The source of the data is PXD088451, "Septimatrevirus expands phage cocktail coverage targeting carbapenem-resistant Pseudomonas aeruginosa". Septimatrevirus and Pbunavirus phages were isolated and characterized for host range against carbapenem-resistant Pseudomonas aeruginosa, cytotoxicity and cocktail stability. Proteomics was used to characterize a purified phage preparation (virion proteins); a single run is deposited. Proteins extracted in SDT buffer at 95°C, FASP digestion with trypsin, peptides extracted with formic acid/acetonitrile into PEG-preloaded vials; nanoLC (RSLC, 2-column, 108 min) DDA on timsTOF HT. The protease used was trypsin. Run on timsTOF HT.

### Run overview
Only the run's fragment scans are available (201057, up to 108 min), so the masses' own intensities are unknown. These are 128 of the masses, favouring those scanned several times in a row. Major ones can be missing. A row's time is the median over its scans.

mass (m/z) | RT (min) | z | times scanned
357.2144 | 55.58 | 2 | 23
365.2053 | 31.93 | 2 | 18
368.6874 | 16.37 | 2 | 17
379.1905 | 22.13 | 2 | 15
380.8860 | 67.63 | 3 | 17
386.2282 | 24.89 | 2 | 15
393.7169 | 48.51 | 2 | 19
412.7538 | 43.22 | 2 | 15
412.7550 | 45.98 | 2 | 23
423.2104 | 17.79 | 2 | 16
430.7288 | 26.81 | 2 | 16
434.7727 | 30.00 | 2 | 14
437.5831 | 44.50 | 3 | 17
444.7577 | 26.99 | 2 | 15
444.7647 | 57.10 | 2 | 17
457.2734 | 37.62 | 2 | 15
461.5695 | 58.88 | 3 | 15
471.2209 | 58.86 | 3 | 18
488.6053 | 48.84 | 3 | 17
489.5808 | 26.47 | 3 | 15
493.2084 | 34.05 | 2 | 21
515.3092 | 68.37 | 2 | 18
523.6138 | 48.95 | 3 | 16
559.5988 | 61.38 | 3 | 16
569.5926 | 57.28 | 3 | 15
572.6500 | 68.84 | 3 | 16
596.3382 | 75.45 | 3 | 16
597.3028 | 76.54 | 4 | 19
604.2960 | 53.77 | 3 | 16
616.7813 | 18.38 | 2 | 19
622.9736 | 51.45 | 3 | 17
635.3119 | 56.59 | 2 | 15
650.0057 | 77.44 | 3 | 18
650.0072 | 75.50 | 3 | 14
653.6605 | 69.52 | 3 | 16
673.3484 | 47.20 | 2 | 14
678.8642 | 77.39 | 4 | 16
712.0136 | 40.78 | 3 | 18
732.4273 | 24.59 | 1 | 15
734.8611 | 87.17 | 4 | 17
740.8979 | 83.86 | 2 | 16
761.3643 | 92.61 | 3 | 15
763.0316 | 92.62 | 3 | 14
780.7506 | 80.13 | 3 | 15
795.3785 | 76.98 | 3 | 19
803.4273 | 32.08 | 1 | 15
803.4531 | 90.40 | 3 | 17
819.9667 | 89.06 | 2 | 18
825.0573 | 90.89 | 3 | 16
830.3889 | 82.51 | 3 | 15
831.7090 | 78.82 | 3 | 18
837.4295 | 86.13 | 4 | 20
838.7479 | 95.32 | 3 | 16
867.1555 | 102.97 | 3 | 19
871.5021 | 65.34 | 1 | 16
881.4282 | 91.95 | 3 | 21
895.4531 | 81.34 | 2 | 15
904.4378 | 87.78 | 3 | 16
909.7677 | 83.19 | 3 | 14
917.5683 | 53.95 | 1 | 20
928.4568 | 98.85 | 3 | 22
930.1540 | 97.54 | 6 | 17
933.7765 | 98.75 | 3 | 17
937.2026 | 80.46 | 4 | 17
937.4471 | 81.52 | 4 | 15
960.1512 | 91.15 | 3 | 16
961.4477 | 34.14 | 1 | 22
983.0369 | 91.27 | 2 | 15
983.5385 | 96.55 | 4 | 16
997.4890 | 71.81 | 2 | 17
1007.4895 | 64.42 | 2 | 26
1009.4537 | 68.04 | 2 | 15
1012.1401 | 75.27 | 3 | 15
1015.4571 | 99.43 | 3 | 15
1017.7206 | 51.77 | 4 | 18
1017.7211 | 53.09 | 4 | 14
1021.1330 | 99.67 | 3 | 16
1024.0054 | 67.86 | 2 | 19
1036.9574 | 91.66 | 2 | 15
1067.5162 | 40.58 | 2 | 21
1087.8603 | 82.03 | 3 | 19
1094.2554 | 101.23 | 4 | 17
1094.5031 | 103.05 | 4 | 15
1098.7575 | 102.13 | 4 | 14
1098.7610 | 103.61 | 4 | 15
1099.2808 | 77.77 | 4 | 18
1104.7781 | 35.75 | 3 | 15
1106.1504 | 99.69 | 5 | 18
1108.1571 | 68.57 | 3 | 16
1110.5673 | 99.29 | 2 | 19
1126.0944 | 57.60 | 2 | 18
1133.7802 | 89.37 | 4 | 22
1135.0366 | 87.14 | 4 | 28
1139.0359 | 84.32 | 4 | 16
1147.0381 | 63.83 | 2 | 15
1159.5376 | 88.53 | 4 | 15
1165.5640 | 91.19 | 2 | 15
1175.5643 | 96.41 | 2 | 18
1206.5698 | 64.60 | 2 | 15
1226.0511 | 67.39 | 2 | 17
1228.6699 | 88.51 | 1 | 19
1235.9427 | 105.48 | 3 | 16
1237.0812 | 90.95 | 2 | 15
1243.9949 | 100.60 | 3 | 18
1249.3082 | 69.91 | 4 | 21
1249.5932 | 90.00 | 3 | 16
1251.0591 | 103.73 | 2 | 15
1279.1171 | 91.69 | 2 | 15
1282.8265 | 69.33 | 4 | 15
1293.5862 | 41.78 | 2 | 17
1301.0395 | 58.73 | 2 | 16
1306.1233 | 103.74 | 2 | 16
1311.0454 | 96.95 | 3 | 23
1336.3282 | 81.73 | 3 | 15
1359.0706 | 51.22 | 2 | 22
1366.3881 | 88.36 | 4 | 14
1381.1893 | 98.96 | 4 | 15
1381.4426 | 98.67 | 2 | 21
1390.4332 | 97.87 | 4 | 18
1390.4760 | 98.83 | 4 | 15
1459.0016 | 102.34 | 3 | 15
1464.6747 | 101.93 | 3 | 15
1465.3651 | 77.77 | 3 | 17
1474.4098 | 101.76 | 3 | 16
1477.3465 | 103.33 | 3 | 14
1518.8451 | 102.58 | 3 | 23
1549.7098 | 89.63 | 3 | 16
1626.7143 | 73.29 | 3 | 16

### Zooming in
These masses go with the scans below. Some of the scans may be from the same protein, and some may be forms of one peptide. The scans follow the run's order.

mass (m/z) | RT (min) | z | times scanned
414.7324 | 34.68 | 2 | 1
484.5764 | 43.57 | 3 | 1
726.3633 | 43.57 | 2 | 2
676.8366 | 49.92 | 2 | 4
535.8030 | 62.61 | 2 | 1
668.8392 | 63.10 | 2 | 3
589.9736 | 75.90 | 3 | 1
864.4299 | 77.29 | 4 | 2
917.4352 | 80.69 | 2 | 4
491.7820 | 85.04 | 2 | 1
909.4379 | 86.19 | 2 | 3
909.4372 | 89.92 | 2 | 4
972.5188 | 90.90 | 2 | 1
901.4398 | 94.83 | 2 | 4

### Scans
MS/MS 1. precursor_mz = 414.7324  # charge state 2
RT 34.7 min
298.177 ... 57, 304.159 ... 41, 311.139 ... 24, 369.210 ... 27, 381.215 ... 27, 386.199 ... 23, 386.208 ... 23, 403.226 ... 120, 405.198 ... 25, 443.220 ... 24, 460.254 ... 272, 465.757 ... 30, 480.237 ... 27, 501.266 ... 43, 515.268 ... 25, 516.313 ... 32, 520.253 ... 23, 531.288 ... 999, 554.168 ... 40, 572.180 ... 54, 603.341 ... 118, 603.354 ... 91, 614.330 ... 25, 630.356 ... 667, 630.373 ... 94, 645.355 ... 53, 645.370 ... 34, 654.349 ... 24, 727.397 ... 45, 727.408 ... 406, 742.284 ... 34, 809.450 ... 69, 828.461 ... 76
Putative IDs:
1. TPVAGLDR: confident, 99%
Assignments: [(298.177, "b3"), (369.210, "b4"), (386.199, "y3-NH3"), (403.226, "y3"), (443.220, "y4-NH3"), (460.254, "y4"), (531.288, "y5"), (630.356, "y6"), (654.349, "b7"), (727.408, "y7"), (828.461, "precursor")]

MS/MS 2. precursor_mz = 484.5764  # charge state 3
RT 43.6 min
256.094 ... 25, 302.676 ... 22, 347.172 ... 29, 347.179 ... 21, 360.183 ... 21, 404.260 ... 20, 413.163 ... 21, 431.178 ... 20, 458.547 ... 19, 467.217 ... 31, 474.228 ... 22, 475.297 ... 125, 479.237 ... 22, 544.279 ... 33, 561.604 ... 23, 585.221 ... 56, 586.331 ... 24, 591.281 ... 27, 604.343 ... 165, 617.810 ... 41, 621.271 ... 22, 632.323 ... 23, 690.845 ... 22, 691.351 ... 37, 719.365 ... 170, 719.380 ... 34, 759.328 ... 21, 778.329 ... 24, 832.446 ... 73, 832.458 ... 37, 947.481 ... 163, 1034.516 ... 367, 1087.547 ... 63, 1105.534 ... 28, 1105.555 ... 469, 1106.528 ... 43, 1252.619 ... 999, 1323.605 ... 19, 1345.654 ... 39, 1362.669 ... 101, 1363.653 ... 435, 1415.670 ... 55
Putative IDs:
1. AQFASDLDEATRK: confident, 99%
Assignments: [(302.676, "y5 2+"), (347.172, "b3"), (360.183, "y6 2+"), (404.260, "y3"), (431.178, "int. SDLD"), (475.297, "y4"), (544.279, "y10-H2O 2+"), (586.331, "y5-H2O"), (604.343, "y5"), (617.810, "y11-H2O 2+"), (690.845, "y12 2+"), (691.351, "y12 2+ isotope"), (719.365, "y6"), (832.446, "y7"), (947.481, "y8"), (1034.516, "y9"), (1087.547, "y10-H2O"), (1105.555, "y10"), (1252.619, "y11"), (1362.669, "y12-H2O"), (1363.653, "y12-NH3")]

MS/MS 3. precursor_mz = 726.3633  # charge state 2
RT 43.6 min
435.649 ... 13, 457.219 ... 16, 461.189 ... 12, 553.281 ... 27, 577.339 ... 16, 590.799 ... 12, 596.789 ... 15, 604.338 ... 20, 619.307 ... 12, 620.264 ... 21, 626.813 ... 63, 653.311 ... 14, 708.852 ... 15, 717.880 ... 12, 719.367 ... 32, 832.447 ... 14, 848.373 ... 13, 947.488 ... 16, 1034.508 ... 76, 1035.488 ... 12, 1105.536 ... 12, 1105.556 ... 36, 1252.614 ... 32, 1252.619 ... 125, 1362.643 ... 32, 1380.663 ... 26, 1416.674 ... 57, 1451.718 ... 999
The same neutral mass as scan 2, at another charge and at about the same time. Shared peaks include that scan's y5, y6, y7, y8, y9, y10 and y11.
Putative IDs:
1. AQFASDLDEATRK: confident, 99%
Assignments: [(553.281, "y10 2+"), (604.338, "y5"), (620.264, "b6"), (626.813, "y11 2+"), (653.311, "b12 2+"), (719.367, "y6"), (832.447, "y7"), (848.373, "b8"), (947.488, "y8"), (1034.508, "y9"), (1105.556, "y10"), (1252.619, "y11"), (1362.643, "y12-H2O"), (1380.663, "y12"), (1451.718, "precursor")]

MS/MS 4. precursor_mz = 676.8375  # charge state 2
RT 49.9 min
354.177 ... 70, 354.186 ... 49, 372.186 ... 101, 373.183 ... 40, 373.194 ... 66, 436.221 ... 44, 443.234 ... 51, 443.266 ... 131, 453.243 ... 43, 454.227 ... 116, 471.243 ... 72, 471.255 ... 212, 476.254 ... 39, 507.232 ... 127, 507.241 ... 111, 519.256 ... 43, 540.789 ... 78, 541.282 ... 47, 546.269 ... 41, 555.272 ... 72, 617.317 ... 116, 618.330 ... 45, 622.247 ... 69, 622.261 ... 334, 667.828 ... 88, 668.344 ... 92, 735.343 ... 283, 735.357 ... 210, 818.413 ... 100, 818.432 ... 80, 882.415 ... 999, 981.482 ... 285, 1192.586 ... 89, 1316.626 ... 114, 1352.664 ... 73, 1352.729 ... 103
Putative IDs:
1. AATQVFIDAM[+15.9949]NR: confident, 99%
Assignments: [(354.177, "b4-H2O"), (372.186, "b4"), (443.234, "y4-CH4SO"), (453.243, "b5-H2O"), (454.227, "b5-NH3"), (471.255, "b5"), (507.232, "y4"), (546.269, "y9-H2O 2+"), (555.272, "y9 2+"), (618.330, "b6"), (622.261, "y5"), (667.828, "precursor-H2O 2+"), (735.343, "y6"), (818.413, "y7-CH4SO"), (882.415, "y7"), (981.482, "y8"), (1192.586, "y10-H2O"), (1352.664, "precursor")]

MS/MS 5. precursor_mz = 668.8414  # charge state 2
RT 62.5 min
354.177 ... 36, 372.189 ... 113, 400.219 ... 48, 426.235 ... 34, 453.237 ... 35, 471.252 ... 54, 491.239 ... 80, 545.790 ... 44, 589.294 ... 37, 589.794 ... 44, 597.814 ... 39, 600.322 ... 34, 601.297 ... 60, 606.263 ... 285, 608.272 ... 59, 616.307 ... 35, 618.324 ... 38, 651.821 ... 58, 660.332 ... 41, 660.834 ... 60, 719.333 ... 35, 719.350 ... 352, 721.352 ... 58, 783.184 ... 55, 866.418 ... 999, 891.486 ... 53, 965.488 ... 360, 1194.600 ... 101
Compared with scan 4, the neutral mass is about 15.99 Da lighter. Recurring here: that scan's b4, b5 and b6. Moved by the same mass: that scan's y4 to 491.239, y5 to 606.263, y6 to 719.350, y7 to 866.418, y8 to 965.488.
Putative IDs:
1. AATQVFIDAMNR: confident, 99%
Assignments: [(354.177, "b4-H2O"), (372.189, "b4"), (400.219, "int. ATQV"), (471.252, "b5"), (491.239, "y4"), (601.297, "b6-NH3"), (606.263, "y5"), (618.324, "b6"), (719.350, "y6"), (866.418, "y7"), (965.488, "y8"), (1194.600, "y10")]

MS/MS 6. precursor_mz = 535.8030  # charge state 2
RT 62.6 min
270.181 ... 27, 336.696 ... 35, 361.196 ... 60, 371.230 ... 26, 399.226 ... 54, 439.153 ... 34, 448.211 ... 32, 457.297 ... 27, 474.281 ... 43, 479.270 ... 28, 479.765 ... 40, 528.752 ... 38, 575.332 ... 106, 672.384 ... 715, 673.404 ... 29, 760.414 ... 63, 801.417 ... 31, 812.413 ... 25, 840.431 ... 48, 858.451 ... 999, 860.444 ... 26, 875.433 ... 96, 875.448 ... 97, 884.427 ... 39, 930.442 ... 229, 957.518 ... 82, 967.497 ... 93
Putative IDs:
1. LVGEPTLWR: confident, 99%
Assignments: [(270.181, "b3"), (336.696, "y5 2+"), (361.196, "y2"), (371.230, "a4"), (399.226, "b4"), (474.281, "y3"), (575.332, "y4"), (672.384, "y5"), (801.417, "y6"), (840.431, "y7-H2O"), (858.451, "y7"), (957.518, "y8")]

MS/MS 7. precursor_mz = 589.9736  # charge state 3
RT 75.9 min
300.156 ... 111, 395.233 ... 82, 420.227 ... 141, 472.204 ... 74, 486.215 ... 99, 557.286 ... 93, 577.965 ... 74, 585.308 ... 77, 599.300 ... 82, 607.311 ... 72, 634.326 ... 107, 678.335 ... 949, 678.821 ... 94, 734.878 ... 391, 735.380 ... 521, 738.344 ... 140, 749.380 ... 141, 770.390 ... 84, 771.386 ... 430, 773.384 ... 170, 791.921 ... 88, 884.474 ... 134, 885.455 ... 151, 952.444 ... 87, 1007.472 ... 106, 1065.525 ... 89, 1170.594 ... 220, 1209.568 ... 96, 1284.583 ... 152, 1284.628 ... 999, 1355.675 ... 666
Putative IDs:
1. EGLLADADVLHVDAMAK: confident, 99%
Assignments: [(300.156, "b3"), (395.233, "b4-H2O"), (420.227, "y4"), (585.308, "y11 2+"), (599.300, "b6"), (634.326, "y6"), (678.335, "y13 2+"), (734.878, "y14 2+"), (735.380, "y14 2+ isotope"), (771.386, "y7"), (884.474, "y8"), (1284.628, "y12"), (1355.675, "y13")]

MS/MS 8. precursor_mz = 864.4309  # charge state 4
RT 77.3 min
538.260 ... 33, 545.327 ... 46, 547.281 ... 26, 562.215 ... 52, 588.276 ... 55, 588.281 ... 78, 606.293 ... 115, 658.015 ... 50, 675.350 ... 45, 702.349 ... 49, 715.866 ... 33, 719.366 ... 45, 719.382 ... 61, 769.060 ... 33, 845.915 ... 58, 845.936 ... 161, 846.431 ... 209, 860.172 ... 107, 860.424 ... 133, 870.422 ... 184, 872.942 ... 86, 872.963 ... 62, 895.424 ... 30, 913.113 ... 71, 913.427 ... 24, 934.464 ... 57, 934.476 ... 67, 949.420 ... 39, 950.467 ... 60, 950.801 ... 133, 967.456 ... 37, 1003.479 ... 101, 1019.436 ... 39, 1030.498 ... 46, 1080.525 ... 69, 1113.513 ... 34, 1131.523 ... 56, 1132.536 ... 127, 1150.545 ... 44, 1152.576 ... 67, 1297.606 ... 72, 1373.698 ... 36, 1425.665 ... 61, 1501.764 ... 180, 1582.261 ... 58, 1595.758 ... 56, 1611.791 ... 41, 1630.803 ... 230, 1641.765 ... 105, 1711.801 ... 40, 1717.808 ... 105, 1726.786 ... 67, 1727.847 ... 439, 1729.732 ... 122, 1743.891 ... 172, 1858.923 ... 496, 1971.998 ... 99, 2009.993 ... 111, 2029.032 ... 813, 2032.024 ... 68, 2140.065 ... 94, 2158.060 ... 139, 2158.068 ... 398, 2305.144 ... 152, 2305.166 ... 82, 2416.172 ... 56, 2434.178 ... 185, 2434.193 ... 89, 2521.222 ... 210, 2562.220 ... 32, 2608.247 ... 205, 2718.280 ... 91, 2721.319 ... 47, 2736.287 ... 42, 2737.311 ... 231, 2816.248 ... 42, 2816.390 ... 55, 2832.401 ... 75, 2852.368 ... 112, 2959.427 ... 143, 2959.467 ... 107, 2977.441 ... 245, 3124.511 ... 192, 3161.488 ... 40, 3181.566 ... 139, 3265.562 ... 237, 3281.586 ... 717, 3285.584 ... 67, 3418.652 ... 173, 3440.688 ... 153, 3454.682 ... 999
Putative IDs:
1. TATGFQLQSSEFEGLDLEAGHFTEGKEPTTVK: confident, 99%
Assignments: [(545.327, "y5"), (588.276, "b6-H2O"), (606.293, "b6"), (658.015, "y18 3+"), (702.349, "b7-NH3"), (715.866, "y13 2+"), (719.366, "b7"), (769.060, "y21 3+"), (860.172, "precursor-NH3 4+"), (860.424, "precursor-NH3 4+ isotope"), (934.464, "b9"), (950.467, "y26 3+"), (950.801, "y26 3+ isotope"), (1003.479, "b10-H2O"), (1132.536, "b11-H2O"), (1150.545, "b11"), (1297.606, "b12"), (1373.698, "y12"), (1501.764, "y14"), (1582.261, "y29-H2O 2+"), (1630.803, "y15"), (1641.765, "y30 2+"), (1711.801, "b16"), (1727.847, "precursor 2+"), (1743.891, "y16"), (1858.923, "y17"), (1971.998, "y18"), (2029.032, "y19"), (2140.065, "y20-H2O"), (2158.068, "y20"), (2305.144, "y21"), (2416.172, "y22-H2O"), (2434.178, "y22"), (2521.222, "y23"), (2608.247, "y24"), (2718.280, "y25-H2O"), (2736.287, "y25"), (2832.401, "y26-NH3"), (2959.427, "y27-H2O"), (2977.441, "y27"), (3124.511, "y28"), (3181.566, "y29"), (3265.562, "y30-NH3"), (3454.682, "precursor")]

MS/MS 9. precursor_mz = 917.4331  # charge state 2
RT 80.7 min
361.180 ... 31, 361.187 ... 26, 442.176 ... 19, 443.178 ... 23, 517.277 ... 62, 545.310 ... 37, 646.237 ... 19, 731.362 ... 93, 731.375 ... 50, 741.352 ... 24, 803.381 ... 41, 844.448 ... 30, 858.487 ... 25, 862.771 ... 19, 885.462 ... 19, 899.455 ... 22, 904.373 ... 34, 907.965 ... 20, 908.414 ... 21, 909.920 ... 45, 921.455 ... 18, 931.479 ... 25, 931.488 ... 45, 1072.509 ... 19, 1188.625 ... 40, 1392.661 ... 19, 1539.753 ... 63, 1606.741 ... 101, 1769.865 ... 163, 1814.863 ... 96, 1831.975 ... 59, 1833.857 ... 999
Putative IDs:
1. M[+15.9949]FFGM[+15.9949]GSLSLGELAGER: confident, 99%
Assignments: [(361.180, "y3"), (442.176, "b3"), (545.310, "y5"), (646.237, "b5"), (731.362, "y7"), (844.448, "y8"), (908.414, "precursor-H2O 2+"), (931.488, "y9"), (1188.625, "y12"), (1392.661, "y14"), (1539.753, "y15"), (1833.857, "precursor")]

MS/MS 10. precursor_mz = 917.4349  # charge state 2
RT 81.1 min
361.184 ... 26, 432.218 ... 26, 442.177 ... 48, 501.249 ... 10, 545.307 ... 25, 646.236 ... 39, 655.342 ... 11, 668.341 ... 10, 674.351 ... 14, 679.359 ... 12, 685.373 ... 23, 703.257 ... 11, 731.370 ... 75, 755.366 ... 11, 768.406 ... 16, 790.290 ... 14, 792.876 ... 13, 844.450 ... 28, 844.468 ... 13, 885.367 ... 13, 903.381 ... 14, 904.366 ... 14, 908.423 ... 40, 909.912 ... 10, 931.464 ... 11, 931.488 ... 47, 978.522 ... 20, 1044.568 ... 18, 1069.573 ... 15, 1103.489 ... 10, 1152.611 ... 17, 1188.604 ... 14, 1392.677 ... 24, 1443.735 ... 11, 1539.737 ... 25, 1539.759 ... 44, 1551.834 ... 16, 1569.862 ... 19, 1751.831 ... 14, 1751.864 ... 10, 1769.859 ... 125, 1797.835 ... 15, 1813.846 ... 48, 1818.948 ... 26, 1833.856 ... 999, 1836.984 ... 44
Same precursor as scan 9 and at about the same time. The peaks in common include that scan's y3, y5, y7, y8, y9, y12, y14 and y15.
Putative IDs:
1. M[+15.9949]FFGM[+15.9949]GSLSLGELAGER: confident, 99%
Assignments: [(361.184, "y3"), (432.218, "y4"), (442.177, "b3"), (545.307, "y5"), (646.236, "b5"), (668.341, "y13 2+"), (674.351, "y6"), (703.257, "b6"), (731.370, "y7"), (790.290, "b7"), (844.450, "y8"), (885.367, "b8-H2O"), (903.381, "b8"), (908.423, "precursor-H2O 2+"), (931.488, "y9"), (1044.568, "y10"), (1103.489, "b10"), (1188.604, "y12"), (1392.677, "y14"), (1539.737, "y15"), (1833.856, "precursor")]

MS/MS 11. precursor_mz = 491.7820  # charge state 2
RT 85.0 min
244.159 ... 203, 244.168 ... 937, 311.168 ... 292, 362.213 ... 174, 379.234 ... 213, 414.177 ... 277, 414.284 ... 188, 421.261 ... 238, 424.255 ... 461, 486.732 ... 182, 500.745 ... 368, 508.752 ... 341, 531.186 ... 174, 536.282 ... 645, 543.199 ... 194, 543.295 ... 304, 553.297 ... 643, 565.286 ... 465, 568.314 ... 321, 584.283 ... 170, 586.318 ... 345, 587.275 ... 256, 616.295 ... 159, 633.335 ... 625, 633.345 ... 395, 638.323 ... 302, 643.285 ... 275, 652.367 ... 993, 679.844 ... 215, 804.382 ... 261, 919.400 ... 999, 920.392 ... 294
Putative IDs: none found

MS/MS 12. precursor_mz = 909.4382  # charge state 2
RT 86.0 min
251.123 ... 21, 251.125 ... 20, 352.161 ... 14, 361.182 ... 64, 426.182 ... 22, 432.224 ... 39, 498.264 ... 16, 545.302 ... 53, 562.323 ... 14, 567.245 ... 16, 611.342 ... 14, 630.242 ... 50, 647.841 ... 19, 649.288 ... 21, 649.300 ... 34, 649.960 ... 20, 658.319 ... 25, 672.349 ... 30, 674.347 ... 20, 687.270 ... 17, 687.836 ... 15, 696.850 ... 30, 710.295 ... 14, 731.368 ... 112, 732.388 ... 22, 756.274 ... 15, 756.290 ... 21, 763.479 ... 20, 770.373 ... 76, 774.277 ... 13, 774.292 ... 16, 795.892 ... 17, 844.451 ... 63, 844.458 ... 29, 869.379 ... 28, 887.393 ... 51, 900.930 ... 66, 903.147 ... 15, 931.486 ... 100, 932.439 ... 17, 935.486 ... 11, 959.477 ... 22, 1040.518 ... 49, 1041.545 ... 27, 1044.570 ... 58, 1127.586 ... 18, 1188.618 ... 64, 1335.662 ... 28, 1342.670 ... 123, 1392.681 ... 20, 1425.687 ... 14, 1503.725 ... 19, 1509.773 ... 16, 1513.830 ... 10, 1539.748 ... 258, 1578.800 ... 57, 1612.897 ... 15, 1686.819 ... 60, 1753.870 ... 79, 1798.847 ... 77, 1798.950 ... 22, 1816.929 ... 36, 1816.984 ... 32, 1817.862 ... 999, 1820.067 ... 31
Compared with scan 9, the neutral mass is about 15.99 Da lighter. Recurring here: scan 9's y3, y5, y7, y8, y9, y12, y14 and y15. Shifted by that mass: that scan's b3 to 426.182, b5 to 630.242.
Putative IDs:
1. MFFGM[+15.9949]GSLSLGELAGER: confident, 99%
Assignments: [(251.123, "a2"), (361.182, "y3"), (426.182, "b3"), (432.224, "y4"), (545.302, "y5"), (630.242, "b5"), (674.347, "y6"), (687.270, "b6"), (687.836, "y14-H2O 2+"), (696.850, "y14 2+"), (710.295, "b7-CH4SO"), (731.368, "y7"), (756.290, "b7-H2O"), (770.373, "y15 2+"), (774.292, "b7"), (844.451, "y8"), (869.379, "b8-H2O"), (887.393, "b8"), (900.930, "precursor-NH3 2+"), (931.486, "y9"), (1044.570, "y10"), (1188.618, "y12"), (1335.662, "y13"), (1392.681, "y14"), (1539.748, "y15"), (1686.819, "y16"), (1817.862, "precursor")]

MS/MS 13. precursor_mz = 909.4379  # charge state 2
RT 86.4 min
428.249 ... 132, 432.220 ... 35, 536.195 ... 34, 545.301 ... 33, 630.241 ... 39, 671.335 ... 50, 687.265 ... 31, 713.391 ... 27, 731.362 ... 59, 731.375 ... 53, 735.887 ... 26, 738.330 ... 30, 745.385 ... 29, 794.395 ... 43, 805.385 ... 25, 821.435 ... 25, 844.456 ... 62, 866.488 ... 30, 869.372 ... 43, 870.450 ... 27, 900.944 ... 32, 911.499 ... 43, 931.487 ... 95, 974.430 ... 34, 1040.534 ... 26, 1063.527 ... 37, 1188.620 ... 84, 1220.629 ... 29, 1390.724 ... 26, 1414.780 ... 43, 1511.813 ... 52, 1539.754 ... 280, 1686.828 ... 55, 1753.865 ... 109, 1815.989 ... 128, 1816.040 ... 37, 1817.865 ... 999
The same precursor as scan 12 and at about the same time. The peaks in common include that scan's y4, y5, y7, y8, y9, y12, y15 and y16.
Putative IDs:
1. MFFGM[+15.9949]GSLSLGELAGER: confident, 98%
Assignments: [(432.220, "y4"), (545.301, "y5"), (630.241, "b5"), (687.265, "b6"), (731.362, "y7"), (844.456, "y8"), (869.372, "b8-H2O"), (931.487, "y9"), (974.430, "b9"), (1188.620, "y12"), (1539.754, "y15"), (1686.828, "y16"), (1817.865, "precursor")]

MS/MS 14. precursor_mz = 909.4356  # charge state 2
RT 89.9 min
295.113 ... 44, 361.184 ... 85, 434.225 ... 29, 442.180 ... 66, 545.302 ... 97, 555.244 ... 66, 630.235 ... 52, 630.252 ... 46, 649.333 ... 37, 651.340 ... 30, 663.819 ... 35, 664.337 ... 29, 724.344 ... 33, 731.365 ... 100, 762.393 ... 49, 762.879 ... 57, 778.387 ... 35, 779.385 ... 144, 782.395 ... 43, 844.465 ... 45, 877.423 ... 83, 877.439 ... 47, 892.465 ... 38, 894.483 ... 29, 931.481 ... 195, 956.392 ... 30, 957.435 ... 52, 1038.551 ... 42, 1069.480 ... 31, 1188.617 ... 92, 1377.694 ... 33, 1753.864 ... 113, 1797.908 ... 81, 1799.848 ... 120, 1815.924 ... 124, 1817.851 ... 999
Same precursor as scan 13, but 3 min later. A modification may sit on another residue here, which would move the fragments between the two sites. Shared peaks include scan 13's b5, y5, y7, y8, y9 and y12.
Putative IDs:
1. M[+15.9949]FFGMGSLSLGELAGER: confident, 98%
Assignments: [(295.113, "b2"), (361.184, "y3"), (442.180, "b3"), (545.302, "y5"), (630.235, "b5"), (651.340, "y13-H2O 2+"), (731.365, "y7"), (762.393, "y15 2+"), (844.465, "y8"), (931.481, "y9"), (956.392, "b9-H2O"), (1069.480, "b10-H2O"), (1188.617, "y12"), (1817.851, "precursor")]

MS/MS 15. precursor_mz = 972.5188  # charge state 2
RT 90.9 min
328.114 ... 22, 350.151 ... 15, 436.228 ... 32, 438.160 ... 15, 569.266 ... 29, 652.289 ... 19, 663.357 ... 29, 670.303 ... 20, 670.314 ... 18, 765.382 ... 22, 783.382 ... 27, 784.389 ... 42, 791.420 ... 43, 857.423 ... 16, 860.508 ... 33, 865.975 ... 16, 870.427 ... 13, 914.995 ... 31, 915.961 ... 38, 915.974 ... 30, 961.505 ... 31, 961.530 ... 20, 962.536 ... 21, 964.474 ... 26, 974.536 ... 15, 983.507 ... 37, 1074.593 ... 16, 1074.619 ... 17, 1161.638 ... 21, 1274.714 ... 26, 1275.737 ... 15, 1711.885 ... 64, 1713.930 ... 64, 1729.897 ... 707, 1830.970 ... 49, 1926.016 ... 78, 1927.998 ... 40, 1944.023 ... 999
Putative IDs:
1. ITPDDQLSLGIQNLFNR: confident, 99%
Assignments: [(328.114, "int. PDD"), (436.228, "y3"), (652.289, "b6-H2O"), (663.357, "y5"), (670.303, "b6"), (765.382, "b7-H2O"), (783.382, "b7"), (791.420, "y6"), (870.427, "b8"), (915.974, "y16 2+"), (961.530, "y8"), (962.536, "y8 isotope"), (983.507, "b9"), (1074.593, "y9"), (1161.638, "y10"), (1274.714, "y11"), (1711.885, "y15-H2O"), (1729.897, "y15"), (1830.970, "y16"), (1944.023, "precursor")]

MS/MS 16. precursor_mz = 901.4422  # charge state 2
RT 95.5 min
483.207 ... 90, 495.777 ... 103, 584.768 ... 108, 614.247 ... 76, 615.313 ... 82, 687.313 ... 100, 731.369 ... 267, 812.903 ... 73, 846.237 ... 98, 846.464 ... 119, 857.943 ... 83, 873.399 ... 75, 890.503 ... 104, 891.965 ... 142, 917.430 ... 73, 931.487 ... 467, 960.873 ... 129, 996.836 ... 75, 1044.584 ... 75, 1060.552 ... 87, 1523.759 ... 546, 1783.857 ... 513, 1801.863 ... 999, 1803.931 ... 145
Relative to scan 14, this peptide measures about 15.99 Da lighter. Recurring here: scan 14's y7 and y9. Moved by the same mass: that scan's b5 to 614.247.
Putative IDs:
1. MFFGMGSLSLGELAGER: probable, 90%
Assignments: [(483.207, "b4"), (614.247, "b5"), (731.369, "y7"), (931.487, "y9"), (1523.759, "y15"), (1801.863, "precursor")]

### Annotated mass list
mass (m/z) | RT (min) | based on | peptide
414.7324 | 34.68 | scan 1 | TPVAGLDR
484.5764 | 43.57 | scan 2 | AQFASDLDEATRK
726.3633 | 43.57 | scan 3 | AQFASDLDEATRK
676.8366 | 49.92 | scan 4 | AATQVFIDAM[+15.9949]NR
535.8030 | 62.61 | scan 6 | LVGEPTLWR
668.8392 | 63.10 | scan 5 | AATQVFIDAMNR
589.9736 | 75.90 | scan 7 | EGLLADADVLHVDAMAK
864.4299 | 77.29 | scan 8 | TATGFQLQSSEFEGLDLEAGHFTEGKEPTTVK
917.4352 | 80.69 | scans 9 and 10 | M[+15.9949]FFGM[+15.9949]GSLSLGELAGER
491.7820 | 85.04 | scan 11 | unknown
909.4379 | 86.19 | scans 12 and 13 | MFFGM[+15.9949]GSLSLGELAGER
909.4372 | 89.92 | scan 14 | M[+15.9949]FFGMGSLSLGELAGER
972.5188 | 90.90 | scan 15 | ITPDDQLSLGIQNLFNR
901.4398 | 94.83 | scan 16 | MFFGMGSLSLGELAGER